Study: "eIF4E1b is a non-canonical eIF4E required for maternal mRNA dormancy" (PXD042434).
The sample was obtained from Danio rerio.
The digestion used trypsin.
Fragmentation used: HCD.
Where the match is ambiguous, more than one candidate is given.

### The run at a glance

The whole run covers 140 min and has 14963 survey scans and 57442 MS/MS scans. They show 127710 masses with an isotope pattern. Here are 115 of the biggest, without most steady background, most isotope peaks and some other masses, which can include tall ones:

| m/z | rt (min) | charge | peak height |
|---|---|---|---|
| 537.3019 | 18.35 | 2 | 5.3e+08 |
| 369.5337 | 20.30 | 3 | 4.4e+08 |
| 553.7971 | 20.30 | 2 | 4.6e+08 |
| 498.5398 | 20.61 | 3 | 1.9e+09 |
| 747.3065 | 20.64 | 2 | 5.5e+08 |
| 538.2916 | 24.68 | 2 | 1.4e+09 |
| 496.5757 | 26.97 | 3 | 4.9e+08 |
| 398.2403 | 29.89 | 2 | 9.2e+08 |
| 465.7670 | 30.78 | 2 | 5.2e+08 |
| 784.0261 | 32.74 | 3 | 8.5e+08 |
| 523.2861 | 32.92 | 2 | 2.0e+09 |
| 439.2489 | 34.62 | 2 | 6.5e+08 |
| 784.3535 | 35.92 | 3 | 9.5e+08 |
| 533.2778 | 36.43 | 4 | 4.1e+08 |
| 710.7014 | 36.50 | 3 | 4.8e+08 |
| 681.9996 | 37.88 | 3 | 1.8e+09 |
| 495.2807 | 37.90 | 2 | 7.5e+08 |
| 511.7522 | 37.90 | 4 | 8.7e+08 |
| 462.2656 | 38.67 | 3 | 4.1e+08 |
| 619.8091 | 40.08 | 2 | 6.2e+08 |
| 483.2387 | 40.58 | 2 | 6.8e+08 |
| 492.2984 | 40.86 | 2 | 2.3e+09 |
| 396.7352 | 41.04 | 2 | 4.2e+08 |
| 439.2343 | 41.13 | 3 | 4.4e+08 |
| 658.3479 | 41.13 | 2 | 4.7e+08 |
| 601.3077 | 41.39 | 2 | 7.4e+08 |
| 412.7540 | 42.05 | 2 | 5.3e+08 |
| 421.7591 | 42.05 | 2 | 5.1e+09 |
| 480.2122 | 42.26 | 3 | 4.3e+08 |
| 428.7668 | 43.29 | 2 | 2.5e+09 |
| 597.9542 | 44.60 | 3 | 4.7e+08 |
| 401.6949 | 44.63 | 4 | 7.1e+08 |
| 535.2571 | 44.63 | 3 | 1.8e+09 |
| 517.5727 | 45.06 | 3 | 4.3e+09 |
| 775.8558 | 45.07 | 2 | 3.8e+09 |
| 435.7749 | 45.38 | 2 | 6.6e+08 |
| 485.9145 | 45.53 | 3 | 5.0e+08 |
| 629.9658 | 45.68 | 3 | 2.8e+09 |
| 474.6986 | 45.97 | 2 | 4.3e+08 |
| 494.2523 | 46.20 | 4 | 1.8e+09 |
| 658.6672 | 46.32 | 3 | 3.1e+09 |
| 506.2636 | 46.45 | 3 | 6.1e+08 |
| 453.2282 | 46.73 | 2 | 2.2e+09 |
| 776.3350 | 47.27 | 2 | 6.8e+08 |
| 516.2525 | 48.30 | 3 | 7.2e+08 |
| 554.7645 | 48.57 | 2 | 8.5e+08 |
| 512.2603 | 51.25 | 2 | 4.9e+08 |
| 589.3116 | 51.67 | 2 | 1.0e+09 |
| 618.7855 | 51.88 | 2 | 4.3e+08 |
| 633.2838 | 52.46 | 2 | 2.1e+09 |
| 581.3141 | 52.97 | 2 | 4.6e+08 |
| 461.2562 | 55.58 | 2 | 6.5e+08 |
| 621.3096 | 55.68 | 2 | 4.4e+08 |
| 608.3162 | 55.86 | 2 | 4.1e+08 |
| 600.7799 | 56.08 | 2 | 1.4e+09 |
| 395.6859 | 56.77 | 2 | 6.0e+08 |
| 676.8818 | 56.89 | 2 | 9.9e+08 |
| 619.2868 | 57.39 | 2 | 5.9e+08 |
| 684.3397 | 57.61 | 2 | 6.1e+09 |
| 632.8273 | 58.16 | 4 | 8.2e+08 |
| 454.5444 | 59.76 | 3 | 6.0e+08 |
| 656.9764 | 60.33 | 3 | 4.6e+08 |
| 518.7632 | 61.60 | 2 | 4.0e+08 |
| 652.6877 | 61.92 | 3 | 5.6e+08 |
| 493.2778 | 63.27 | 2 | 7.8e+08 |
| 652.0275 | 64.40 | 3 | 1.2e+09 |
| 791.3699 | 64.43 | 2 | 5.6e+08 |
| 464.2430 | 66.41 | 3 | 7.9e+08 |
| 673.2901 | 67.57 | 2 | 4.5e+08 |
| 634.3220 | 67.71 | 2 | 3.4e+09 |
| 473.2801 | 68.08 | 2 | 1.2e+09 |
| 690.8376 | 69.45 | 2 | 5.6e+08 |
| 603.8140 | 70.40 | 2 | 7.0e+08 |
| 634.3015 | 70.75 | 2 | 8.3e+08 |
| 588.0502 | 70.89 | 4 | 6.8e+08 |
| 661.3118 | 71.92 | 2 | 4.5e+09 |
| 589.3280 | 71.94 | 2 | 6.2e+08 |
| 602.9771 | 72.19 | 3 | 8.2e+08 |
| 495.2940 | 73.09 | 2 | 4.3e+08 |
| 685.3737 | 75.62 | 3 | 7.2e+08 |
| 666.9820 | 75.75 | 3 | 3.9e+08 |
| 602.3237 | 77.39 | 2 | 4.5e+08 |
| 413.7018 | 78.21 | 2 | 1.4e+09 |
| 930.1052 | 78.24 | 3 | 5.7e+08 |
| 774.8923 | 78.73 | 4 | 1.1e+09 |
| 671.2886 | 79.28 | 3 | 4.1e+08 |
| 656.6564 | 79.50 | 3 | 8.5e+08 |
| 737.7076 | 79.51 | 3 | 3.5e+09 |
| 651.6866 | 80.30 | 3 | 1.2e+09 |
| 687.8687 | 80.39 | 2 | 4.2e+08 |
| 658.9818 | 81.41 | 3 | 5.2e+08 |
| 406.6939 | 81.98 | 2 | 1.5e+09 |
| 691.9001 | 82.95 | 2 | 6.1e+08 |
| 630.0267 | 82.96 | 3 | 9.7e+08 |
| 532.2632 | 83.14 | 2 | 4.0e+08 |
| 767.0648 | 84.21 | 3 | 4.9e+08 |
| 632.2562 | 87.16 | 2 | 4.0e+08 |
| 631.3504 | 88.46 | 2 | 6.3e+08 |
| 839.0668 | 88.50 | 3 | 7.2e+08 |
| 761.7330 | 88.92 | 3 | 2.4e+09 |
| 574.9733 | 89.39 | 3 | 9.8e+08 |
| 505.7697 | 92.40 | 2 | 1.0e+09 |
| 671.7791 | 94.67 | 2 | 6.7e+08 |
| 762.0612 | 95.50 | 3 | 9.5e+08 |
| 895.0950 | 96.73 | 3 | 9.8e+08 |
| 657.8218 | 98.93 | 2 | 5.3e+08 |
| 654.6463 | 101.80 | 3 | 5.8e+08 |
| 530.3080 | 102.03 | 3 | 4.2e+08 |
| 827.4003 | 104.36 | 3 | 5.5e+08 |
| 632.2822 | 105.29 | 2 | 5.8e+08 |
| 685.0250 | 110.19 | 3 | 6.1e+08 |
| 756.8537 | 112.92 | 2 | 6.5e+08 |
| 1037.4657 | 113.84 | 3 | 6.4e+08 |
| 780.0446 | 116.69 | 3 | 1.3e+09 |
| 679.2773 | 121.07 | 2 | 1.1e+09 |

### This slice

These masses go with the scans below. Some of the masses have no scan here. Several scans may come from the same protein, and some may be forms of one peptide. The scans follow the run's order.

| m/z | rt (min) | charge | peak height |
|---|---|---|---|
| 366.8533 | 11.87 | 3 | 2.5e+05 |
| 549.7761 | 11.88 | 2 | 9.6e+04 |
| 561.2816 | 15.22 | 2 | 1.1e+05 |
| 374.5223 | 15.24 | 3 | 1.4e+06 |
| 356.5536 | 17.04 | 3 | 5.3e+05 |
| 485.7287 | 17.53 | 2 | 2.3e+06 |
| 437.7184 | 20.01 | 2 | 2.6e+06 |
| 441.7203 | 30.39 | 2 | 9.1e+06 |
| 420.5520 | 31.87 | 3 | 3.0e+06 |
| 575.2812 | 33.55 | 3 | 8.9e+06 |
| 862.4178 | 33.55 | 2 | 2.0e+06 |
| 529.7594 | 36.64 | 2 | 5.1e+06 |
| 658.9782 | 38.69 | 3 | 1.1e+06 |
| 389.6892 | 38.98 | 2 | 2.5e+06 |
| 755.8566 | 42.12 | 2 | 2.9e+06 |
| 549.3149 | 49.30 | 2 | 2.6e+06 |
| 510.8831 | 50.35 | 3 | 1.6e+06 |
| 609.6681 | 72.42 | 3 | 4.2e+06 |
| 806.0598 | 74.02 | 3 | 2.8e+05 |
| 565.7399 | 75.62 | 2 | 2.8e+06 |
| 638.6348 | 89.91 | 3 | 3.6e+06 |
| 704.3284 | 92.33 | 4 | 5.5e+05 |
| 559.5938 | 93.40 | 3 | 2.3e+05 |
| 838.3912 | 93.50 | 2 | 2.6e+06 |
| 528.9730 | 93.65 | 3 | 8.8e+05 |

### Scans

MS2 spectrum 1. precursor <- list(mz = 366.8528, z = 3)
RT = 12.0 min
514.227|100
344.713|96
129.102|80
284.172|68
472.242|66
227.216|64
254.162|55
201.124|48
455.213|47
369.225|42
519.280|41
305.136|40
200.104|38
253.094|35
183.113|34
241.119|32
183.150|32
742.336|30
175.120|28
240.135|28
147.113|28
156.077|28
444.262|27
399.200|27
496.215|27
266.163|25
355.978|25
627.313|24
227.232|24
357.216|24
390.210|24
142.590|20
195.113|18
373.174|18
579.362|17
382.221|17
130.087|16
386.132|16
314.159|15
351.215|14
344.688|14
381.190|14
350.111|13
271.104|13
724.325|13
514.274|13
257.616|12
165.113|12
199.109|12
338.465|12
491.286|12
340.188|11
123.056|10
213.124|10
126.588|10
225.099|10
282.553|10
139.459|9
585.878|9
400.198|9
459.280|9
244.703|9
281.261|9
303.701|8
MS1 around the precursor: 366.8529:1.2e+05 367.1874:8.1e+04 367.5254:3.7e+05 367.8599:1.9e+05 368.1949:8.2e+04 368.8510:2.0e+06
Peak identities: 147.113 is y1 +K, 284.172 is y2 +H, 142.590 is y2²⁺, 399.200 is y3 +D, 200.104 is y3²⁺, 514.227 is y4 +D, 257.616 is y4²⁺, 627.313 is y5 +L, 314.159 is y5²⁺, 742.336 is y6 +D, 357.216 is b3 +KEV, 472.242 is b4 +D, 129.102 is y1-H2O, 130.087 is y1-NH3, 266.163 is y2-H2O, 381.190 is y3-H2O, 496.215 is y4-H2O, 724.325 is y6-H2O, 240.135 is b2-H2O, 241.119 is b2-NH3, 340.188 is b3-NH3, 455.213 is b4-NH3
Sequence: KEVDLDDHK (very high)
From: Sodium/potassium-transporting ATPase subunit alpha (atp1a1a.1, Q9DGL6)

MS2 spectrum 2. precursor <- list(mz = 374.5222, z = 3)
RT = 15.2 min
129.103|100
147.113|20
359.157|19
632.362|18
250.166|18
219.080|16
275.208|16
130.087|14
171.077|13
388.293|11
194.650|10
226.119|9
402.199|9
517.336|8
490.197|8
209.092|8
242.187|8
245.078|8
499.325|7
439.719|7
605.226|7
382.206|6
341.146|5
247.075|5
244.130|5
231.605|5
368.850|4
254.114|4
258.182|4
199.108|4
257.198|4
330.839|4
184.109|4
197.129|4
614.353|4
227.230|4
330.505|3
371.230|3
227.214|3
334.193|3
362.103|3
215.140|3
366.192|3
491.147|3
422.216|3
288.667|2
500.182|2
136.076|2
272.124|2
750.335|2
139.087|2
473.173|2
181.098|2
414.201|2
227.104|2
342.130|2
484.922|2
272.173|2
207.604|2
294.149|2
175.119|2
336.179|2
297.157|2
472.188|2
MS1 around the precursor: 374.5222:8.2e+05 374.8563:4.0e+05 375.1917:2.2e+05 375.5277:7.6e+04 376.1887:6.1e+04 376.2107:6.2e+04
Peak identities: 147.113 is y1 +K, 275.208 is y2 +K, 388.293 is y3 +L, 194.650 is y3²⁺, 517.336 is y4 +E, 632.362 is y5 +D, 382.206 is y6²⁺ +M, 439.719 is y7²⁺ +D, 336.179 is y8³⁺ +K, 244.130 is b2 +DK, 359.157 is b3 +D, 490.197 is b4 +M, 605.226 is b5 +D, 129.103 is y1-H2O, 130.087 is y1-NH3, 257.198 is y2-H2O, 258.182 is y2-NH3, 499.325 is y4-H2O, 250.166 is y4-H2O²⁺, 614.353 is y5-H2O, 226.119 is b2-H2O, 227.104 is b2-NH3, 341.146 is b3-H2O, 342.130 is b3-NH3, 171.077 is b3-H2O²⁺, 472.188 is b4-H2O, 473.173 is b4-NH3, 368.850 is prec-NH3³⁺, 219.080 is internal DM-CO, 242.187 is internal LK, 245.078 is internal DE, 247.075 is internal DM, 362.103 is internal DMD, 371.230 is internal ELK, 491.147 is internal DMDE
Sequence: DKDMDELKK (very high)
From: Sodium/potassium-transporting ATPase subunit alpha (atp1a1a.1, Q9DGL6)

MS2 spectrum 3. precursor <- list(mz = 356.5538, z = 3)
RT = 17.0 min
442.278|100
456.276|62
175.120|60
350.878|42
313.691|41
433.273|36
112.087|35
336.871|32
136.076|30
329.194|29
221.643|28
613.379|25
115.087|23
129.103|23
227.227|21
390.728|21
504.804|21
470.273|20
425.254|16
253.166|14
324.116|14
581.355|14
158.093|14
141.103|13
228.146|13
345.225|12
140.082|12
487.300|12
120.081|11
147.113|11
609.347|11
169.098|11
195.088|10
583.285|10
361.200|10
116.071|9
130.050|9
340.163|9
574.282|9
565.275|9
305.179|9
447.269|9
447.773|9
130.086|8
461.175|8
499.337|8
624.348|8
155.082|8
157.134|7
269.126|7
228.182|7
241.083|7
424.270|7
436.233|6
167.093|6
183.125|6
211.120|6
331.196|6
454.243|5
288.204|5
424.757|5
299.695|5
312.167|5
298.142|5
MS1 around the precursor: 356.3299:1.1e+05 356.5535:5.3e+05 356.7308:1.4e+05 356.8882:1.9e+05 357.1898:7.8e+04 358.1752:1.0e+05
Peak identities: 175.120 is y1 +R, 288.204 is y2 +L, 345.225 is y3 +G, 442.278 is y4 +P, 221.643 is y4²⁺, 299.695 is y5²⁺ +R, 456.276 is y8²⁺ +AEI, 228.146 is b2 +RA, 470.273 is b4 +EI, 313.691 is b5²⁺ +R, 390.728 is b7²⁺ +PG, 447.269 is b8²⁺ +L, 158.093 is y1-NH3, 424.270 is y4-H2O, 425.254 is y4-NH3, 581.355 is y5-NH3, 211.120 is b2-NH3, 340.163 is b3-NH3, 609.347 is b5-NH3, 305.179 is b5-NH3²⁺, 329.194 is a3, 350.878 is prec-NH3³⁺, 155.082 is internal PG, 112.087 is imm(R-NH3), 447.773 is b8²⁺+i
Sequence: RAEIRPGLR (very high)
From: Sdcbp protein (sdcbp2, Q803J6)

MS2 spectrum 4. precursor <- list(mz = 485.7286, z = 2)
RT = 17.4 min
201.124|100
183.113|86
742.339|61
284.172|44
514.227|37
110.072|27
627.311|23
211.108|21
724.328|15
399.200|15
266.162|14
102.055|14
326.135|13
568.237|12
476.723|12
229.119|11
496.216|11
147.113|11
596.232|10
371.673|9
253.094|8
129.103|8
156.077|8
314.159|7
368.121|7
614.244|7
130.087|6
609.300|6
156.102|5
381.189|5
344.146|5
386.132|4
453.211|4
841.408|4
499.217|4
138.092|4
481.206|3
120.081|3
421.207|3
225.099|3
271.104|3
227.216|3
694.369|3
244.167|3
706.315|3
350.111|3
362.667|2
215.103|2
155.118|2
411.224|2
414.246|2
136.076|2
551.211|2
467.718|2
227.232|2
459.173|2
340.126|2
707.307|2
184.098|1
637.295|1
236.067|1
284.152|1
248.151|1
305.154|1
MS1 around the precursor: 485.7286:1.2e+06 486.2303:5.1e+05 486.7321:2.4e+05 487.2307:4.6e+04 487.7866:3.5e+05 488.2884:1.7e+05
Against scan 1, the neutral mass is about 128.09 Da lighter. Recurring here: scan 1's y1, y2, y3, y4, y5, y5²⁺ and y6. Shifted by that mass: that scan's b3 to 229.119 (b2 here), b4 to 344.146 (b3 here).
Peak identities: 147.113 is y1 +K, 284.172 is y2 +H, 399.200 is y3 +D, 514.227 is y4 +D, 627.311 is y5 +L, 314.159 is y5²⁺, 742.339 is y6 +D, 371.673 is y6²⁺, 841.408 is y7 +V, 421.207 is y7²⁺, 229.119 is b2 +EV, 344.146 is b3 +D, 129.103 is y1-H2O, 130.087 is y1-NH3, 266.162 is y2-H2O, 381.189 is y3-H2O, 496.216 is y4-H2O, 609.300 is y5-H2O, 305.154 is y5-H2O²⁺, 724.328 is y6-H2O, 362.667 is y6-H2O²⁺, 211.108 is b2-H2O, 326.135 is b3-H2O, 102.055 is a1, 201.124 is a2, 476.723 is prec-H2O²⁺, 215.103 is internal VD, 225.099 is internal DH-CO, 253.094 is internal DH, 368.121 is internal DDH, 459.173 is internal DLDD, 481.206 is internal LDDH, 110.072 is imm(H)
Sequence: EVDLDDHK (very high)
From: Sodium/potassium-transporting ATPase subunit alpha (atp1a1a.1, Q9DGL6)

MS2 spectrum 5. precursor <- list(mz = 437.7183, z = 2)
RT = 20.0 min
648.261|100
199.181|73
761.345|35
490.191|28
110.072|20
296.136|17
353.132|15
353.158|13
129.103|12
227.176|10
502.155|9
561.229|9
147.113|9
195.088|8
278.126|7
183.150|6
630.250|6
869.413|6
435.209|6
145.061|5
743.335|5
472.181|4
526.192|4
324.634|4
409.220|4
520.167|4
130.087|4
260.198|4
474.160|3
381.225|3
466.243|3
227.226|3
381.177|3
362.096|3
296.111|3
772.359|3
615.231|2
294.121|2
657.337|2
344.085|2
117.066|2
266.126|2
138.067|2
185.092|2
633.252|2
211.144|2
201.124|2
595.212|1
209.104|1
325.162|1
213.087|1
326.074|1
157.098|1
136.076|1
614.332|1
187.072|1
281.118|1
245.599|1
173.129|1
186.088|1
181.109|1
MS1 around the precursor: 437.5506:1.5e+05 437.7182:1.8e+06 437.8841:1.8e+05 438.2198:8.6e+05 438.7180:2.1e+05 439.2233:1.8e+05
Peak identities: 147.113 is y1 +K, 296.111 is y2 +C[+45.9877], 353.132 is y3 +G, 490.191 is y4 +H, 245.599 is y4²⁺, 561.229 is y5 +A, 281.118 is y5²⁺, 648.261 is y6 +S, 324.634 is y6²⁺, 761.345 is y7 +I, 381.177 is y7²⁺, 227.176 is b2 +II, 129.103 is y1-H2O, 130.087 is y1-NH3, 472.181 is y4-H2O, 630.250 is y6-H2O, 743.335 is y7-H2O, 199.181 is a2, 173.129 is internal IS-CO, 181.109 is internal AH-CO, 195.088 is internal HG, 201.124 is internal IS, 209.104 is internal AH, 266.126 is internal AHG, 278.126 is internal SAH-H2O, 296.136 is internal SAH, 344.085 is internal HGC[+45.9877], 353.158 is internal SAHG, 409.220 is internal ISAH, 110.072 is imm(H)
Sequence: IISAHGC[+45.9877]K (high)
From: Sodium/potassium-transporting ATPase subunit alpha (atp1a1a.1, Q9DGL6)

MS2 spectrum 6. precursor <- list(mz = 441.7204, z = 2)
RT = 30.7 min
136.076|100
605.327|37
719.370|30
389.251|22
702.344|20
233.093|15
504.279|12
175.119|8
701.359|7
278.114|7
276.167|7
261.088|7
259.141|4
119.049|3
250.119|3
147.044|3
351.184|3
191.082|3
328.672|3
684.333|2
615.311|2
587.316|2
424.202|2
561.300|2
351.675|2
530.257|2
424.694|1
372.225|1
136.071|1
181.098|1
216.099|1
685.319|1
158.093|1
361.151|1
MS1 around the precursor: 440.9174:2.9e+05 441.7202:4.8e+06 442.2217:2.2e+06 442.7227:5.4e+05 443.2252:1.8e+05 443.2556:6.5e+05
Peak identities: 175.119 is y1 +R, 276.167 is y2 +T, 389.251 is y3 +L, 504.279 is y4 +D, 605.327 is y5 +T, 719.370 is y6 +N, 278.114 is b2 +YN, 158.093 is y1-NH3, 259.141 is y2-NH3, 372.225 is y3-NH3, 587.316 is y5-H2O, 701.359 is y6-H2O, 702.344 is y6-NH3, 351.184 is y6-H2O²⁺, 351.675 is y6-NH3²⁺, 261.088 is b2-NH3, 361.151 is b3-H2O, 250.119 is a2, 216.099 is internal NT, 136.076 is imm(Y)
Sequence: YNTDLTR (very high)
From: Sodium/potassium-transporting ATPase subunit alpha (atp1a1a.1, Q9DGL6)

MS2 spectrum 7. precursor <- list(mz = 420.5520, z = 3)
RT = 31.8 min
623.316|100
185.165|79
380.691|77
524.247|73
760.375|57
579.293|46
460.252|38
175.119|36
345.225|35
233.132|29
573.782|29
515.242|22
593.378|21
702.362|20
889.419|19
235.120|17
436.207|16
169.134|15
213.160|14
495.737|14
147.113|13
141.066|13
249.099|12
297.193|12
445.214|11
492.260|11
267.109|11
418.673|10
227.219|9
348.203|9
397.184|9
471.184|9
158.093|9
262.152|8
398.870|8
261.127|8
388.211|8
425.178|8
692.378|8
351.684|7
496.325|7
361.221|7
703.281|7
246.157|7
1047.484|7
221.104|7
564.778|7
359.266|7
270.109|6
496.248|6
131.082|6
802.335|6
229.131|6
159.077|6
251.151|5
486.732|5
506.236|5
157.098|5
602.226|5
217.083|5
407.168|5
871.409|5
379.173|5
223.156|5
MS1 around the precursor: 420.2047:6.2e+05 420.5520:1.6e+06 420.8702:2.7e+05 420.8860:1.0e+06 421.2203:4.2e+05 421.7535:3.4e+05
Peak identities: 175.119 is y1 +R, 246.157 is y2 +A, 345.225 is y3 +V, 460.252 is y4 +D, 623.316 is y5 +Y, 760.375 is y6 +H, 380.691 is y6²⁺, 889.419 is y7 +E, 445.214 is y7²⁺, 495.737 is y8²⁺ +T, 1047.484 is y9 +G, 524.247 is y9²⁺, 573.782 is y10²⁺ +V, 213.160 is b2 +IV, 158.093 is y1-NH3, 229.131 is y2-NH3, 871.409 is y7-H2O, 436.207 is y7-H2O²⁺, 486.732 is y8-H2O²⁺, 515.242 is y9-H2O²⁺, 564.778 is y10-H2O²⁺, 185.165 is a2, 131.082 is internal GT-CO, 141.066 is internal GT-H2O, 157.098 is internal VG, 159.077 is internal GT, 249.099 is internal EH-H2O, 267.109 is internal EH, 425.178 is internal GTEH
Sequence: IVGTEHYDVAR (very high)
From: ATP synthase subunit beta (atp5f1b, A8WGC6)

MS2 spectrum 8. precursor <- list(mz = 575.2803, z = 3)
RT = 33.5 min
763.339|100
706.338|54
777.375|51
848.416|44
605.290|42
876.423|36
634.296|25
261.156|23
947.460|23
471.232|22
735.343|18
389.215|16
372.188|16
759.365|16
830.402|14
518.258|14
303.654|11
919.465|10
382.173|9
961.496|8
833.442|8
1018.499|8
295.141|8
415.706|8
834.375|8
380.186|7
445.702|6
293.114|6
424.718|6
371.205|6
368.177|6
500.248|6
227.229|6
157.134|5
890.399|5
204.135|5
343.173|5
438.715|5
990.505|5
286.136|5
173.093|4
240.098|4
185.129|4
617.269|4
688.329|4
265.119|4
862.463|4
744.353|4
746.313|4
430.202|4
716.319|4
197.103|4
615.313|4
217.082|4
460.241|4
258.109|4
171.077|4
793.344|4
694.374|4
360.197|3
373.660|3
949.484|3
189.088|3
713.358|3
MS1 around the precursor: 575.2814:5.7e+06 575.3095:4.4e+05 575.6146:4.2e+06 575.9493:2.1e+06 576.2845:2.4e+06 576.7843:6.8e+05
Peak identities: 204.135 is y2 +GK, 261.156 is y3 +G, 389.215 is y4 +Q, 518.258 is y5 +E, 605.290 is y6 +S, 706.338 is y7 +T, 777.375 is y8 +A, 848.416 is y9 +A, 961.496 is y10 +L, 343.173 is b3 +GRE, 471.232 is b4 +Q, 634.296 is b5 +Y, 763.339 is b6 +E, 382.173 is b6²⁺, 876.423 is b7 +L, 438.715 is b7²⁺, 947.460 is b8 +A, 1018.499 is b9 +A, 371.205 is y4-H2O, 372.188 is y4-NH3, 500.248 is y5-H2O, 688.329 is y7-H2O, 759.365 is y8-H2O, 380.186 is y8-H2O²⁺, 830.402 is y9-H2O, 415.706 is y9-H2O²⁺, 197.103 is b2-NH3, 617.269 is b5-NH3, 746.313 is b6-NH3, 373.660 is b6-NH3²⁺, 430.202 is b7-NH3²⁺, 735.343 is a6, 919.465 is a8, 990.505 is a9, 157.134 is internal LA-CO, 171.077 is internal TS-H2O, 173.093 is internal AT, 185.129 is internal LA, 189.088 is internal TS, 217.082 is internal SE, 240.098 is internal EQ-H2O, 258.109 is internal EQ, 265.119 is internal YE-CO, 293.114 is internal YE
Sequence: GREQYELAATSEQGGK (very high)
From: Sodium/potassium-transporting ATPase subunit alpha (atp1a1a.1, Q9DGL6)

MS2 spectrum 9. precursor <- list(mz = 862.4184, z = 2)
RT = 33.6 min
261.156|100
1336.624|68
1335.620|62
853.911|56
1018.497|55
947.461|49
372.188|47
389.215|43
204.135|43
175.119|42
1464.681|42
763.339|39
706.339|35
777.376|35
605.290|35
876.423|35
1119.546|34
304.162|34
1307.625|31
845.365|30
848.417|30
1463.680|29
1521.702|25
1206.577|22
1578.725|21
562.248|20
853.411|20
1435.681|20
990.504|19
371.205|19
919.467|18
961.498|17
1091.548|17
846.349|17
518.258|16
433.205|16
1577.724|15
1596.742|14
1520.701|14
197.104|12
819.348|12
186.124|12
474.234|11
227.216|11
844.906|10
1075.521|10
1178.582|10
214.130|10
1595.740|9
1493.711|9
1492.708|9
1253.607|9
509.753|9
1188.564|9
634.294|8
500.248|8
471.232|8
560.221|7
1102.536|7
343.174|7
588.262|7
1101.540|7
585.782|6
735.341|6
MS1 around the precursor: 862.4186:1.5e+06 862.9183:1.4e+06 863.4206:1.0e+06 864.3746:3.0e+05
Same neutral mass as scan 8, in a different charge state and at about the same time. The peaks in common include that scan's y3, y4, y5, y6, y7, y8, y9 and y10.
Peak identities: 204.135 is y2 +GK, 261.156 is y3 +G, 389.215 is y4 +Q, 518.258 is y5 +E, 605.290 is y6 +S, 706.339 is y7 +T, 777.376 is y8 +A, 848.417 is y9 +A, 961.498 is y10 +L, 1253.607 is y12 +YE, 214.130 is b2 +GR, 343.174 is b3 +E, 471.232 is b4 +Q, 634.294 is b5 +Y, 763.339 is b6 +E, 876.423 is b7 +L, 947.461 is b8 +A, 474.234 is b8²⁺, 1018.497 is b9 +A, 509.753 is b9²⁺, 1119.546 is b10 +T, 1206.577 is b11 +S, 1335.620 is b12 +E, 1463.680 is b13 +Q, 1520.701 is b14 +G, 1577.724 is b15 +G, 186.124 is y2-H2O, 371.205 is y4-H2O, 372.188 is y4-NH3, 500.248 is y5-H2O, 588.262 is y6-NH3, 1492.708 is y14-H2O, 197.104 is b2-NH3, 1101.540 is b10-H2O, 1188.564 is b11-H2O, 735.341 is a6, 919.467 is a8, 990.504 is a9, 1091.548 is a10, 1178.582 is a11, 1307.625 is a12, 1435.681 is a13, 853.411 is prec-H2O²⁺, 853.911 is prec-NH3²⁺, 1102.536 is b10-H2O+i, 1336.624 is b12+i, 1464.681 is b13+i, 1493.711 is y14-H2O+i, 1521.702 is b14+i, 1578.725 is b15+i
Sequence: GREQYELAATSEQGGK (very high)
From: Sodium/potassium-transporting ATPase subunit alpha (atp1a1a.1, Q9DGL6)

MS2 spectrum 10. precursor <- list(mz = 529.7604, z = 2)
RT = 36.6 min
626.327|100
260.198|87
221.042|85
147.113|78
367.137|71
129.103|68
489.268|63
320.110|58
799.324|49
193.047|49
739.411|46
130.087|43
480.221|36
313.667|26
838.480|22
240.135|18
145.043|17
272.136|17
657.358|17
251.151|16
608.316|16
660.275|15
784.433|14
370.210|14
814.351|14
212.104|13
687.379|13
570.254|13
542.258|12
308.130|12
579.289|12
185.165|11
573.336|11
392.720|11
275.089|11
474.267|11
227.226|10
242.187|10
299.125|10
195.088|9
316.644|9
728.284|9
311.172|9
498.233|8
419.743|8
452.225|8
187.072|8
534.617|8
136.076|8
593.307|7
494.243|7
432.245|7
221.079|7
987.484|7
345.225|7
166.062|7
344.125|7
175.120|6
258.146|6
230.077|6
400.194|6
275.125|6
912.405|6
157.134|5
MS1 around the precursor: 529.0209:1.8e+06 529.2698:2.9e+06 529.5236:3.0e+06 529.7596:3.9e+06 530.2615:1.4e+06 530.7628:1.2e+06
Peak identities: 147.113 is y1 +K, 260.198 is y2 +L, 432.245 is y4 +GD, 489.268 is y5 +G, 626.327 is y6 +H, 313.667 is y6²⁺, 739.411 is y7 +I, 370.210 is y7²⁺, 838.480 is y8 +V, 419.743 is y8²⁺, 987.484 is y9 +C[+45.9877], 494.243 is y9²⁺, 221.042 is b2 +AC[+45.9877], 320.110 is b3 +V, 570.254 is b5 +IH, 799.324 is b8 +GGD, 912.405 is b9 +L, 129.103 is y1-H2O, 130.087 is y1-NH3, 242.187 is y2-H2O, 608.316 is y6-H2O, 193.047 is a2, 542.258 is a5, 195.088 is internal HG, 230.077 is internal GGD, 251.151 is internal IH, 367.137 is internal HGGD
Sequence: AC[+45.9877]VIHGGDLK (high)
From: Sodium/potassium-transporting ATPase subunit alpha (atp1a1a.1, Q9DGL6)

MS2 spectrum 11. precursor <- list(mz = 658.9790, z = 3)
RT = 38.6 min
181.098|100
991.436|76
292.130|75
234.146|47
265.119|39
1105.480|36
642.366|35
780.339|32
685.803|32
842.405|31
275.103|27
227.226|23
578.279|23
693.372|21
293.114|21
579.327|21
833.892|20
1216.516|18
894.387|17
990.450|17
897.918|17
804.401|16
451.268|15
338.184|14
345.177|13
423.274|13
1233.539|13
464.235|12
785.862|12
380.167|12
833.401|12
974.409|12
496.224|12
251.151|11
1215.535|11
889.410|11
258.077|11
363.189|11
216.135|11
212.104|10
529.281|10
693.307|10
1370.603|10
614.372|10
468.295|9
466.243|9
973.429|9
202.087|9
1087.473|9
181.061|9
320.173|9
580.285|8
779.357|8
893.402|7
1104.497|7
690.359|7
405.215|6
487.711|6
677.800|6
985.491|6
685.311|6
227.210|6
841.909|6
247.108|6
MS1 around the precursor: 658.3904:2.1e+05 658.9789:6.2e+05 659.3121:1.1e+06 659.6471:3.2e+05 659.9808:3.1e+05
Peak identities: 234.146 is y2 +SK, 363.189 is y3 +E, 464.235 is y4 +T, 578.279 is y5 +N, 693.307 is y6 +N[Deamidated], 780.339 is y7 +S, 894.387 is y8 +N, 991.436 is y9 +P, 496.224 is y9²⁺, 1105.480 is y10 +N, 1233.539 is y11 +Q, 1370.603 is y12 +H, 685.803 is y12²⁺, 785.862 is y14²⁺ +SI, 842.405 is y15²⁺ +L, 292.130 is b2 +YQ, 405.215 is b3 +L, 216.135 is y2-H2O, 345.177 is y3-H2O, 973.429 is y9-H2O, 974.409 is y9-NH3, 487.711 is y9-NH3²⁺, 1087.473 is y10-H2O, 1215.535 is y11-H2O, 1216.516 is y11-NH3, 833.401 is y15-H2O²⁺, 833.892 is y15-NH3²⁺, 897.918 is y16-NH3²⁺, 275.103 is b2-NH3, 212.104 is internal NP, 251.151 is internal IH, 320.173 is internal SIH-H2O, 338.184 is internal SIH, 380.167 is internal HQN, 451.268 is internal LSIH, 466.243 is internal SIHQ
Sequence: YQLSIHQNPNSN[Deamidated]NTESK (high); else YQLSIHQNPNSNN[Deamidated]TESK (very low)
The fragments leave the site open.
From: Sodium/potassium-transporting ATPase subunit alpha (atp1a1a.1, Q9DGL6)

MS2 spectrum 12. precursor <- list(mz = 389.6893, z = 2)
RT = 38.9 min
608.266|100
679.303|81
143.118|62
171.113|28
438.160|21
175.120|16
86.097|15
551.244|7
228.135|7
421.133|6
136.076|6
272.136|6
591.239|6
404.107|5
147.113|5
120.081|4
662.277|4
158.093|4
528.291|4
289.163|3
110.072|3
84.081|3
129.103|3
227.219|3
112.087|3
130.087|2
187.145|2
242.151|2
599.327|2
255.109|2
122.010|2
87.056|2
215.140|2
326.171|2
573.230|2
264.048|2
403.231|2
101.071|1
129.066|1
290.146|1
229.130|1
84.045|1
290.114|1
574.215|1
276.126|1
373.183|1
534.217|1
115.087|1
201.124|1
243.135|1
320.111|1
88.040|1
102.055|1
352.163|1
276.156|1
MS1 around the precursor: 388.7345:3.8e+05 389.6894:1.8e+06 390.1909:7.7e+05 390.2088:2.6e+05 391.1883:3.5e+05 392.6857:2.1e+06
Peak identities: 175.120 is y1 +R, 289.163 is y2 +N, 438.160 is y3 +C[+45.9877], 551.244 is y4 +L, 276.126 is y4²⁺, 608.266 is y5 +G, 679.303 is y6 +A, 171.113 is b2 +VA, 228.135 is b3 +G, 158.093 is y1-NH3, 272.136 is y2-NH3, 421.133 is y3-NH3, 534.217 is y4-NH3, 591.239 is y5-NH3, 662.277 is y6-NH3, 143.118 is a2, 101.071 is internal AG-CO, 129.066 is internal AG, 242.151 is internal AGL, 264.048 is internal C[+45.9877]N, 320.111 is internal GLC[+45.9877], 86.097 is imm(L/I), 87.056 is imm(N), 112.087 is imm(R-NH3)
Sequence: VAGLC[+45.9877]NR (high)
From: Sodium/potassium-transporting ATPase subunit alpha (atp1a1a.1, Q9DGL6)

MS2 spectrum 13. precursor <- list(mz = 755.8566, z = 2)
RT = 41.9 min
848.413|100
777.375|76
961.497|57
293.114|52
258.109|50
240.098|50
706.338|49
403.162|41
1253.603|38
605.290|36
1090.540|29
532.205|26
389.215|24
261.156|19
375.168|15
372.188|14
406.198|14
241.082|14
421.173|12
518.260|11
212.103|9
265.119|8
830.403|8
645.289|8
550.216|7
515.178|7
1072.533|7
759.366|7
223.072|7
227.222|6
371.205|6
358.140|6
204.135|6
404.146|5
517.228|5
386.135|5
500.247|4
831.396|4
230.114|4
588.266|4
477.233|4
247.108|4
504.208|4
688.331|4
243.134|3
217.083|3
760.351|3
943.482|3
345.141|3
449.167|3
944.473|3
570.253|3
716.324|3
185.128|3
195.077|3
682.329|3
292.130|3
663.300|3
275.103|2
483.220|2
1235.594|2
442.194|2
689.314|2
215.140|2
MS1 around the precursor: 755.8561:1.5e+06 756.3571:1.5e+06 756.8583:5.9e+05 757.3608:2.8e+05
Relative to scan 8, this peptide measures about 213.12 Da lighter. The peaks in common include that scan's y3, y4, y5, y6, y7, y8, y9 and y10. Shifted by that mass: that scan's b4 to 258.109 (b2 here), b5 to 421.173 (b3 here), b6 to 550.216 (b4 here), b7 to 663.300 (b5 here).
Peak identities: 204.135 is y2 +GK, 261.156 is y3 +G, 389.215 is y4 +Q, 518.260 is y5 +E, 605.290 is y6 +S, 706.338 is y7 +T, 777.375 is y8 +A, 848.413 is y9 +A, 961.497 is y10 +L, 1090.540 is y11 +E, 1253.603 is y12 +Y, 258.109 is b2 +EQ, 421.173 is b3 +Y, 550.216 is b4 +E, 663.300 is b5 +L, 371.205 is y4-H2O, 372.188 is y4-NH3, 500.247 is y5-H2O, 588.266 is y6-NH3, 688.331 is y7-H2O, 689.314 is y7-NH3, 759.366 is y8-H2O, 760.351 is y8-NH3, 830.403 is y9-H2O, 943.482 is y10-H2O, 944.473 is y10-NH3, 1072.533 is y11-H2O, 1235.594 is y12-H2O, 682.329 is y13-H2O²⁺, 240.098 is b2-H2O, 241.082 is b2-NH3, 403.162 is b3-H2O, 404.146 is b3-NH3, 532.205 is b4-H2O, 645.289 is b5-H2O, 716.324 is b6-H2O, 230.114 is a2, 185.128 is internal LA, 215.140 is internal EL-CO, 217.083 is internal SE, 243.134 is internal EL, 265.119 is internal YE-CO, 275.103 is internal YE-H2O, 292.130 is internal QY, 293.114 is internal YE, 345.141 is internal SEQ, 406.198 is internal YEL, 477.233 is internal YELA
Sequence: EQYELAATSEQGGK (very high)
From: Sodium/potassium-transporting ATPase subunit alpha (atp1a1a.1, Q9DGL6)

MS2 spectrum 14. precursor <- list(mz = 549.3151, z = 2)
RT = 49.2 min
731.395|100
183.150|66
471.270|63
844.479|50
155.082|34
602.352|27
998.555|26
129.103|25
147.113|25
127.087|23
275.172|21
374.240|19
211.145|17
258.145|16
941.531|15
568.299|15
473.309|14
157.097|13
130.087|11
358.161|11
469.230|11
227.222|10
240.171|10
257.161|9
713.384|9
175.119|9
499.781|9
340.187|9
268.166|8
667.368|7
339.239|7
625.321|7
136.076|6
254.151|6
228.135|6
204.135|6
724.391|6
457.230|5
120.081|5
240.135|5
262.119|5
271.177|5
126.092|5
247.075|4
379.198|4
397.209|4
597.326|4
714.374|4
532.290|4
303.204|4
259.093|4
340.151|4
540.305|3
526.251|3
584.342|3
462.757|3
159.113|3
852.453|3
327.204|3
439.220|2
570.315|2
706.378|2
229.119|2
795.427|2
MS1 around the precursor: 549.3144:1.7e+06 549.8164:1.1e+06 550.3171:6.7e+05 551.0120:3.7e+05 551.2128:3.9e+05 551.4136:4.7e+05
Peak identities: 147.113 is y1 +K, 275.172 is y2 +Q, 374.240 is y3 +V, 473.309 is y4 +V, 602.352 is y5 +E, 731.395 is y6 +E, 844.479 is y7 +I, 941.531 is y8 +P, 471.270 is y8²⁺, 998.555 is y9 +G, 499.781 is y9²⁺, 157.097 is b2 +VG, 254.151 is b3 +P, 625.321 is b6 +IEE, 724.391 is b7 +V, 130.087 is y1-NH3, 257.161 is y2-H2O, 258.145 is y2-NH3, 584.342 is y5-H2O, 713.384 is y6-H2O, 714.374 is y6-NH3, 462.757 is y8-NH3²⁺, 706.378 is b7-H2O, 129.103 is a2, 597.326 is a6, 540.305 is prec-H2O²⁺, 127.087 is internal GP-CO, 155.082 is internal GP, 183.150 is internal PI-CO, 211.145 is internal PI, 228.135 is internal VQ, 229.119 is internal EV, 259.093 is internal EE, 268.166 is internal GPI, 327.204 is internal VVQ, 340.151 is internal EEV-H2O, 340.187 is internal PIE, 358.161 is internal EEV, 397.209 is internal GPIE, 457.230 is internal EEVV, 469.230 is internal PIEE, 568.299 is internal PIEEV, 667.368 is internal PIEEVV
Sequence: VGPIEEVVQK (very high)
From: ATP synthase subunit beta (atp5f1b, A8WGC6)

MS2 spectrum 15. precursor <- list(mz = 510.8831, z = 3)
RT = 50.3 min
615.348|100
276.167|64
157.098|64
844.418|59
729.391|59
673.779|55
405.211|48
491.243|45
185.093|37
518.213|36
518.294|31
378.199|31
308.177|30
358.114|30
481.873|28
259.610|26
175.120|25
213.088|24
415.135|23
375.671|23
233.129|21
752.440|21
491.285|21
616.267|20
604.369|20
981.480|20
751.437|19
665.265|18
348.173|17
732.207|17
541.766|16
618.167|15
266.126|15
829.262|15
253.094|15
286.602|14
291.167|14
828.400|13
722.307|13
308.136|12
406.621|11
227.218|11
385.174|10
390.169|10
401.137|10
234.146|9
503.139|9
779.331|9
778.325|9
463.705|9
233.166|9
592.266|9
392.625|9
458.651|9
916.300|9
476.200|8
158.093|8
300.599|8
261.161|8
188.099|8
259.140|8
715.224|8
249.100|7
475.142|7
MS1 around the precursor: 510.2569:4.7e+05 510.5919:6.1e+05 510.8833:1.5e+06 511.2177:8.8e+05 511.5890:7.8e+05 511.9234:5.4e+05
Peak identities: 175.120 is y1 +R, 276.167 is y2 +T, 405.211 is y3 +E, 518.294 is y4 +L, 615.348 is y5 +P, 308.177 is y5²⁺, 729.391 is y6 +N, 844.418 is y7 +D, 981.480 is y8 +H, 491.243 is y8²⁺, 541.766 is y9²⁺ +T, 616.267 is y10²⁺ +C[+45.9877], 673.779 is y11²⁺ +D, 722.307 is y12²⁺ +P, 481.873 is y12³⁺, 185.093 is b2 +SP, 916.300 is b8, 458.651 is b8²⁺, 158.093 is y1-NH3, 259.140 is y2-NH3, 665.265 is y11-NH3²⁺, 392.625 is b7-H2O²⁺, 157.098 is a2, 213.088 is internal PD, 253.094 is internal HD, 503.139 is internal DC[+45.9877]TH, 715.224 is internal PDC[+45.9877]THD
Sequence: SPDC[+45.9877]THDNPLETR (high)
From: a variant or close relative of Sodium/potassium-transporting ATPase subunit alpha (atp1a1a.1, Q9DGL6)

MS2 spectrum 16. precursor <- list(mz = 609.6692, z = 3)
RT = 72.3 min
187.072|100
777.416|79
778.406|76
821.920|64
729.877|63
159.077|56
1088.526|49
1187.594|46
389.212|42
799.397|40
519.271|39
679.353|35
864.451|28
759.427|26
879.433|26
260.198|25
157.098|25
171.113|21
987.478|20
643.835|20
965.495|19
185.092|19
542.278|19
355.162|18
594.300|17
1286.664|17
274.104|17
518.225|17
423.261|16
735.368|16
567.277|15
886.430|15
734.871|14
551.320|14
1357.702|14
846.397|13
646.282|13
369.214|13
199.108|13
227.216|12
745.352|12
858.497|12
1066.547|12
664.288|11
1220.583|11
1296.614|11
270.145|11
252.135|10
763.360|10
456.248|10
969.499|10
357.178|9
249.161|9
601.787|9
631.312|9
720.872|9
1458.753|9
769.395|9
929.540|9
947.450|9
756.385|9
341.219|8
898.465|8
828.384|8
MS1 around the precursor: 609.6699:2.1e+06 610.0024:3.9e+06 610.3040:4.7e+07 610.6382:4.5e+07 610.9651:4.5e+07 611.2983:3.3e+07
Peak identities: 759.427 is y7, 858.497 is y8 +V, 929.540 is y9 +A, 1286.664 is y12 +EEV, 643.835 is y12²⁺, 1357.702 is y13 +A, 679.353 is y13²⁺, 799.397 is b7, 898.465 is b8 +V, 969.499 is b9 +A
Sequence: KNINAEEVAVGDLVEVK (high)
From: Sodium/potassium-transporting ATPase subunit alpha (atp1a1a.1, Q9DGL6)

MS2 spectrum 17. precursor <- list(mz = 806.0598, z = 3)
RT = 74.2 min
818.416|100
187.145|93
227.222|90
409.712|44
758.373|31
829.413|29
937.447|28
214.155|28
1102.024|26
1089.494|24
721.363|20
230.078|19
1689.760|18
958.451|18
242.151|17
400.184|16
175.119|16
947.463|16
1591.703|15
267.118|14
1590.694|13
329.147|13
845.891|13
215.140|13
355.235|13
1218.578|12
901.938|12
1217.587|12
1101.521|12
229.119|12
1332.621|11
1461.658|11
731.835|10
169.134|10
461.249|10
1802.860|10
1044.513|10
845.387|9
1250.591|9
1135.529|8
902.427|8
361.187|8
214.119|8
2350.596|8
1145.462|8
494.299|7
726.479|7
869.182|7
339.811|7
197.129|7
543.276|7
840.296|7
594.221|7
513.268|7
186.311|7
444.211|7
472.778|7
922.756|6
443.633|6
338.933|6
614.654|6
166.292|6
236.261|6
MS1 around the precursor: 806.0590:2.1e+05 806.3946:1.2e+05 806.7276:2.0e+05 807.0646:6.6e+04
Peak identities: 175.119 is y1 +R, 758.373 is y6, 829.413 is y7 +A, 958.451 is y8 +E, 1089.494 is y9 +M, 1217.587 is y10 +K, 1332.621 is y11 +D, 1461.658 is y12 +E, 1590.694 is y13 +E, 1689.760 is y14 +V, 845.387 is y14²⁺, 1802.860 is y15 +I, 901.938 is y15²⁺, 937.447 is y16²⁺ +A, 1101.521 is y19²⁺ +DNV, 215.140 is b2 +TL, 444.211 is b4 +DN, 543.276 is b5 +V, 197.129 is b2-H2O, 187.145 is a2, 329.147 is internal DNV, 400.184 is internal DNVA, 845.891 is y14²⁺+i, 1102.024 is y19²⁺+i, 1591.703 is y13+i
Sequence: TLDNVAIVEEDKMEAPVEEER (very high)
From: (E3-independent) E2 ubiquitin-conjugating enzyme UBE2O (LOC100331775, A0AC58JUG1)

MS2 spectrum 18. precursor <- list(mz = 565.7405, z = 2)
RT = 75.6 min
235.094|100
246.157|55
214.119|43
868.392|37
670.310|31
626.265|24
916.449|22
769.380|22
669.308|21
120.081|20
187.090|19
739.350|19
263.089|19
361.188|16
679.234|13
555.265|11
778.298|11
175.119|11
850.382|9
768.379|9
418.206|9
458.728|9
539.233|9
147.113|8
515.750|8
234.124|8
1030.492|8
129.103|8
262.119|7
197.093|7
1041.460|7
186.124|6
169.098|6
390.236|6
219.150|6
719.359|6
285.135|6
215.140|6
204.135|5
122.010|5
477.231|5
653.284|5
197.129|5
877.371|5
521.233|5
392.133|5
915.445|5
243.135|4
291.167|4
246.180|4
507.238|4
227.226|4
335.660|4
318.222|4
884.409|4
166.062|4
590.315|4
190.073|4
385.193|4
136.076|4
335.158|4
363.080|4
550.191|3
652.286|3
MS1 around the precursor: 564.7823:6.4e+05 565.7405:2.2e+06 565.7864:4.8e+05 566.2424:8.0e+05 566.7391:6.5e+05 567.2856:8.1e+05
Peak identities: 147.113 is y1 +K, 246.180 is y2 +V, 390.236 is y4 +GS, 539.233 is y5 +C[+45.9877], 626.265 is y6 +S, 739.350 is y7 +L, 868.392 is y8 +E, 263.089 is b2 +C[+45.9877]I, 392.133 is b3 +E, 129.103 is y1-H2O, 850.382 is y8-H2O, 122.010 is a1, 235.094 is a2
Sequence: C[+45.9877]IELSC[+45.9877]GSVK (high)
From: a variant or close relative of Sodium/potassium-transporting ATPase subunit alpha (atp1a1a.1, Q9DGL6)

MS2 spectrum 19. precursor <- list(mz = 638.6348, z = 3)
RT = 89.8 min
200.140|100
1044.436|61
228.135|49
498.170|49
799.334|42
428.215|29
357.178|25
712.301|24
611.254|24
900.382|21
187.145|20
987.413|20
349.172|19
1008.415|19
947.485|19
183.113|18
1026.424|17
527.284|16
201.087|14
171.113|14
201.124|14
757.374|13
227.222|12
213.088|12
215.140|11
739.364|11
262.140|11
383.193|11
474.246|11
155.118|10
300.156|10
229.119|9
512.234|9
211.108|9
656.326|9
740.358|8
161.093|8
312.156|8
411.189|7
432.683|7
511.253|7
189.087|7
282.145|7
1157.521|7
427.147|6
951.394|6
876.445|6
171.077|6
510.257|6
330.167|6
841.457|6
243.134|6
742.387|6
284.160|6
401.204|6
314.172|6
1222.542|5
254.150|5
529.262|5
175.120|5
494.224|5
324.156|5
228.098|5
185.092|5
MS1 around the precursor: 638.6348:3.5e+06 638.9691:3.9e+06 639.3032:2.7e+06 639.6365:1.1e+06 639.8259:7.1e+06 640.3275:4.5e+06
Peak identities: 262.140 is y2 +DK, 349.172 is y3 +S, 498.170 is y4 +C[+45.9877], 611.254 is y5 +I, 712.301 is y6 +T, 799.334 is y7 +S, 900.382 is y8 +T, 987.413 is y9 +S, 1044.436 is y10 +G, 1157.521 is y11 +L, 228.135 is b2 +NL, 357.178 is b3 +E, 428.215 is b4 +A, 527.284 is b5 +V, 656.326 is b6 +E, 757.374 is b7 +T, 1026.424 is y10-H2O, 211.108 is b2-NH3, 411.189 is b4-NH3, 510.257 is b5-NH3, 739.364 is b7-H2O, 200.140 is a2, 161.093 is internal ST-CO, 171.077 is internal ST-H2O, 171.113 is internal AV, 187.145 is internal TL-CO, 189.087 is internal ST, 201.087 is internal EA, 201.124 is internal VE-CO, 215.140 is internal TL, 229.119 is internal VE, 243.134 is internal LE, 282.145 is internal EAV-H2O, 300.156 is internal EAV, 312.156 is internal VET-H2O, 314.172 is internal LEA, 330.167 is internal VET, 401.204 is internal AVET
Sequence: NLEAVETLGSTSTIC[+45.9877]SDK (high)
From: Sodium/potassium-transporting ATPase subunit alpha (atp1a1a.1, Q9DGL6)

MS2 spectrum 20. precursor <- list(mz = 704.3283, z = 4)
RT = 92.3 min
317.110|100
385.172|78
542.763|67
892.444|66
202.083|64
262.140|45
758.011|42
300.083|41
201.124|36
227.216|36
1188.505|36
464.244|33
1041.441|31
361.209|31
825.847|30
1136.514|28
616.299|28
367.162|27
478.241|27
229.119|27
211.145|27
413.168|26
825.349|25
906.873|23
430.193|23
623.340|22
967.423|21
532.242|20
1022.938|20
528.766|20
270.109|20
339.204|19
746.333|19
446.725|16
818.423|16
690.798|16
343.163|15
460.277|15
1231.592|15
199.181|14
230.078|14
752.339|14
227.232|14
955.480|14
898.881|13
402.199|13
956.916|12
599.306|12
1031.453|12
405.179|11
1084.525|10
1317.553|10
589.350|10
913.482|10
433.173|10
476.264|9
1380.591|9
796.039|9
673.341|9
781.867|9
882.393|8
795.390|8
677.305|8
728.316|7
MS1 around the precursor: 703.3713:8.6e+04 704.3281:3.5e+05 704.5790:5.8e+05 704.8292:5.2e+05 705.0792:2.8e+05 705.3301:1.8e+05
Peak identities: 262.140 is y2 +DK, 361.209 is y3 +V, 460.277 is y4 +V, 623.340 is y5 +Y, 795.390 is y7 +GD, 892.444 is y8 +P, 446.725 is y8²⁺, 1041.441 is y9 +C[+45.9877], 1188.505 is y10 +F, 1317.553 is y11 +E, 898.881 is y15²⁺, 967.423 is y16²⁺ +H, 1031.453 is y17²⁺ +Q, 1136.514 is y19²⁺ +PI, 758.011 is y19³⁺, 202.083 is b2 +SN, 317.110 is b3 +D, 430.193 is b4 +L, 1022.938 is y17-NH3²⁺, 300.083 is b3-NH3, 413.168 is b4-NH3, 402.199 is a4, 201.124 is internal DL-CO, 211.145 is internal IP, 229.119 is internal DL, 230.078 is internal ND, 270.109 is internal PGD, 339.204 is internal PIQ, 343.163 is internal NDL, 433.173 is internal PGDY, 476.264 is internal PIQH, 532.242 is internal PGDYV, 589.350 is internal PIQHL
Sequence: SNDLIPIQHLDNHEFC[+45.9877]PGDYVVDK (high)
From: (E3-independent) E2 ubiquitin-conjugating enzyme UBE2O (LOC100331775, A0AC58JUG1)

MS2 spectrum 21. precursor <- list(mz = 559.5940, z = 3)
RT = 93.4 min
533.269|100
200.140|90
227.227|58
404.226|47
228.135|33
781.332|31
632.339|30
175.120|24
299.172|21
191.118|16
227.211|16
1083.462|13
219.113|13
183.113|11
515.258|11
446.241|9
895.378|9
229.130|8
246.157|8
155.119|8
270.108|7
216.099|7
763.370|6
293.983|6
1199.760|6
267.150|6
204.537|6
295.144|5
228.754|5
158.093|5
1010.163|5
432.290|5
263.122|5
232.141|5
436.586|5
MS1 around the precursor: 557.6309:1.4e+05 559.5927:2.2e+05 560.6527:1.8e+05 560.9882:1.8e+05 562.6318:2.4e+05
Peak identities: 175.120 is y1 +R, 246.157 is y2 +A, 404.226 is y4 +GT, 533.269 is y5 +E, 632.339 is y6 +V, 781.332 is y7 +C[+45.9877], 895.378 is y8 +N, 1083.462 is y10 +ST, 228.135 is b2 +NI, 299.172 is b3 +A, 446.241 is b4 +F, 158.093 is y1-NH3, 229.130 is y2-NH3, 515.258 is y5-H2O, 200.140 is a2, 191.118 is internal AF-CO, 216.099 is internal TN, 219.113 is internal AF, 267.150 is internal FF-CO, 295.144 is internal FF
Sequence: NIAFFSTNC[+45.9877]VEGTAR at M+1 (high)
From: Sodium/potassium-transporting ATPase subunit alpha (atp1a1a.1, Q9DGL6)

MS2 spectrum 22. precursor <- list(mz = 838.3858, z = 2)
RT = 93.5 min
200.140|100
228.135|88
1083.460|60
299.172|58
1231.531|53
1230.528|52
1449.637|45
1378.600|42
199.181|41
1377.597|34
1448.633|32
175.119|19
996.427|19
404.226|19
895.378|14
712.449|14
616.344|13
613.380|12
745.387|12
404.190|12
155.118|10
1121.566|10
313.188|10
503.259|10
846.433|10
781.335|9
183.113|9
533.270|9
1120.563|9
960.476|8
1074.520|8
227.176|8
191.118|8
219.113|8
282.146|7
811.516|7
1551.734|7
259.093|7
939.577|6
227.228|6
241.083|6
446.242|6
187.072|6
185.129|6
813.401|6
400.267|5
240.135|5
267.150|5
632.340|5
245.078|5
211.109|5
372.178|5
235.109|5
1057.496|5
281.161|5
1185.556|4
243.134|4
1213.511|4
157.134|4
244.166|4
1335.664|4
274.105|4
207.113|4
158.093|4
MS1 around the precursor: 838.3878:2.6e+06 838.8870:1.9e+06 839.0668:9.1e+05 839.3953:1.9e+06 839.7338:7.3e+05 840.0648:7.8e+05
Peak identities: 175.119 is y1 +R, 404.226 is y4 +GTA, 533.270 is y5 +E, 632.340 is y6 +V, 781.335 is y7 +C[+45.9877], 895.378 is y8 +N, 996.427 is y9 +T, 1083.460 is y10 +S, 1230.528 is y11 +F, 1377.597 is y12 +F, 1448.633 is y13 +A, 228.135 is b2 +NI, 299.172 is b3 +A, 446.242 is b4 +F, 158.093 is y1-NH3, 1213.511 is y11-NH3, 211.109 is b2-NH3, 281.161 is b3-H2O, 282.146 is b3-NH3, 200.140 is a2, 157.134 is internal IA-CO, 185.129 is internal IA, 187.072 is internal EG, 191.118 is internal AF-CO, 207.113 is internal FS-CO, 219.113 is internal AF, 235.109 is internal FS, 1231.531 is y11+i, 1378.600 is y12+i, 1449.637 is y13+i
Sequence: NIAFFSTNC[+45.9877]VEGTAR (high)
From: Sodium/potassium-transporting ATPase subunit alpha (atp1a1a.1, Q9DGL6)

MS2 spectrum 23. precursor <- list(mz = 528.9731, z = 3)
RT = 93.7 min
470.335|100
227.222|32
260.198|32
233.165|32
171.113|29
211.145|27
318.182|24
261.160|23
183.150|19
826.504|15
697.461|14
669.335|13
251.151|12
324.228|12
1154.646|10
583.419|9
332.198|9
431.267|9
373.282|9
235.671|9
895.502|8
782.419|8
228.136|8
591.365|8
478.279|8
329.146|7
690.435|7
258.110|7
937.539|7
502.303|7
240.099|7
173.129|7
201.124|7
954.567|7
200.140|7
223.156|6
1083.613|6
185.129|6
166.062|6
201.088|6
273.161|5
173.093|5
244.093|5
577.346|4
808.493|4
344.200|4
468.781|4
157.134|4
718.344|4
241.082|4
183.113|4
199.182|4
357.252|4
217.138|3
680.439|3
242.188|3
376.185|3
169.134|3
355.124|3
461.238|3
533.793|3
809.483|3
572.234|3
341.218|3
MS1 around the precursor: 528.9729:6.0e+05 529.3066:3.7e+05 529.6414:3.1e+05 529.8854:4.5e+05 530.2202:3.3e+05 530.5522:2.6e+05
Peak identities: 260.198 is y2 +LK, 373.282 is y3 +I, 470.335 is y4 +P, 235.671 is y4²⁺, 583.419 is y5 +I, 697.461 is y6 +N, 826.504 is y7 +E, 954.567 is y8 +Q, 1083.613 is y9 +E, 1154.646 is y10 +A, 171.113 is b2 +AV, 318.182 is b3 +F, 431.267 is b4 +L, 502.303 is b5 +A, 242.188 is y2-H2O, 680.439 is y6-NH3, 808.493 is y7-H2O, 809.483 is y7-NH3, 937.539 is y8-NH3, 468.781 is y8-H2O²⁺, 533.793 is y9-NH3²⁺, 157.134 is internal LA-CO, 173.093 is internal AE-CO, 183.150 is internal IP-CO, 185.129 is internal LA, 200.140 is internal NI-CO, 201.088 is internal AE, 211.145 is internal IP, 228.136 is internal NI, 233.165 is internal FL-CO, 240.099 is internal EQ-H2O, 244.093 is internal EN, 258.110 is internal EQ, 261.160 is internal FL, 324.228 is internal IPI, 329.146 is internal AEQ, 332.198 is internal FLA, 461.238 is internal FLAE
Sequence: AVFLAEQENIPILK (very high)
From: Sodium/potassium-transporting ATPase subunit alpha (atp1a1a.1, Q9DGL6)

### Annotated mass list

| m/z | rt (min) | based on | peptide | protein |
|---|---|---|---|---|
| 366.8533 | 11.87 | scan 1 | KEVDLDDHK | atp1a1a.1 |
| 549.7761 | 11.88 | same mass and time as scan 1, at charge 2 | KEVDLDDHK | atp1a1a.1 |
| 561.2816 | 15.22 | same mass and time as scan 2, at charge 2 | DKDMDELKK | atp1a1a.1 |
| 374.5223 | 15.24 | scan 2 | DKDMDELKK | atp1a1a.1 |
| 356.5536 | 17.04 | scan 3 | RAEIRPGLR | sdcbp2 |
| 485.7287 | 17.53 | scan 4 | EVDLDDHK | atp1a1a.1 |
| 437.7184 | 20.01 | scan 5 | IISAHGC[+45.9877]K | atp1a1a.1 |
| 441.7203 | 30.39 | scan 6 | YNTDLTR | atp1a1a.1 |
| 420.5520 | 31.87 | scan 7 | IVGTEHYDVAR | atp5f1b |
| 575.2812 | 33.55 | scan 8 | GREQYELAATSEQGGK | atp1a1a.1 |
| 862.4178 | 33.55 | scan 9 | GREQYELAATSEQGGK | atp1a1a.1 |
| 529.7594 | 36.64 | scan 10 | AC[+45.9877]VIHGGDLK | atp1a1a.1 |
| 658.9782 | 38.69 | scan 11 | YQLSIHQNPNSN[Deamidated]NTESK (site uncertain) | atp1a1a.1 |
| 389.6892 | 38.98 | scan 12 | VAGLC[+45.9877]NR | atp1a1a.1 |
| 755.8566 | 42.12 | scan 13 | EQYELAATSEQGGK | atp1a1a.1 |
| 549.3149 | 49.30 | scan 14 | VGPIEEVVQK | atp5f1b |
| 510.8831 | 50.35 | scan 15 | SPDC[+45.9877]THDNPLETR | a variant or close relative of atp1a1a.1 |
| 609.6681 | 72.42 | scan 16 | KNINAEEVAVGDLVEVK | atp1a1a.1 |
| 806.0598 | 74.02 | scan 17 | TLDNVAIVEEDKMEAPVEEER | (E3-independent) E2 ubiquitin-conjugating enzyme UBE2O (A0AC58JUG1) |
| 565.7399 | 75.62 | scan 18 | C[+45.9877]IELSC[+45.9877]GSVK | a variant or close relative of atp1a1a.1 |
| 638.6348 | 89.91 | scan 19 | NLEAVETLGSTSTIC[+45.9877]SDK | atp1a1a.1 |
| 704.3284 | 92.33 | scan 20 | SNDLIPIQHLDNHEFC[+45.9877]PGDYVVDK | (E3-independent) E2 ubiquitin-conjugating enzyme UBE2O (A0AC58JUG1) |
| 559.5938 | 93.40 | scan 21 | NIAFFSTNC[+45.9877]VEGTAR at M+1 | atp1a1a.1 |
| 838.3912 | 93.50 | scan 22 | NIAFFSTNC[+45.9877]VEGTAR | atp1a1a.1 |
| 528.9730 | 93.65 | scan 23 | AVFLAEQENIPILK | atp1a1a.1 |

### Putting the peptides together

- Scans 1, 2, 4, 5, 6, 8, 9, 10, 11, 12, 13, 15, 16, 18, 19, 21, 22 and 23: 16 peptides of Sodium/potassium-transporting ATPase subunit alpha (atp1a1a.1, Q9DGL6) or of its close relatives.
- Scans 7 and 14: 2 peptides of ATP synthase subunit beta (atp5f1b, A8WGC6). These scans cover residues 401-411 and 499-508 of its 517 residues.
- Scans 17 and 20: 2 peptides of (E3-independent) E2 ubiquitin-conjugating enzyme UBE2O (LOC100331775, A0AC58JUG1). These scans cover residues 570-593 and 879-899 of its 1334 residues.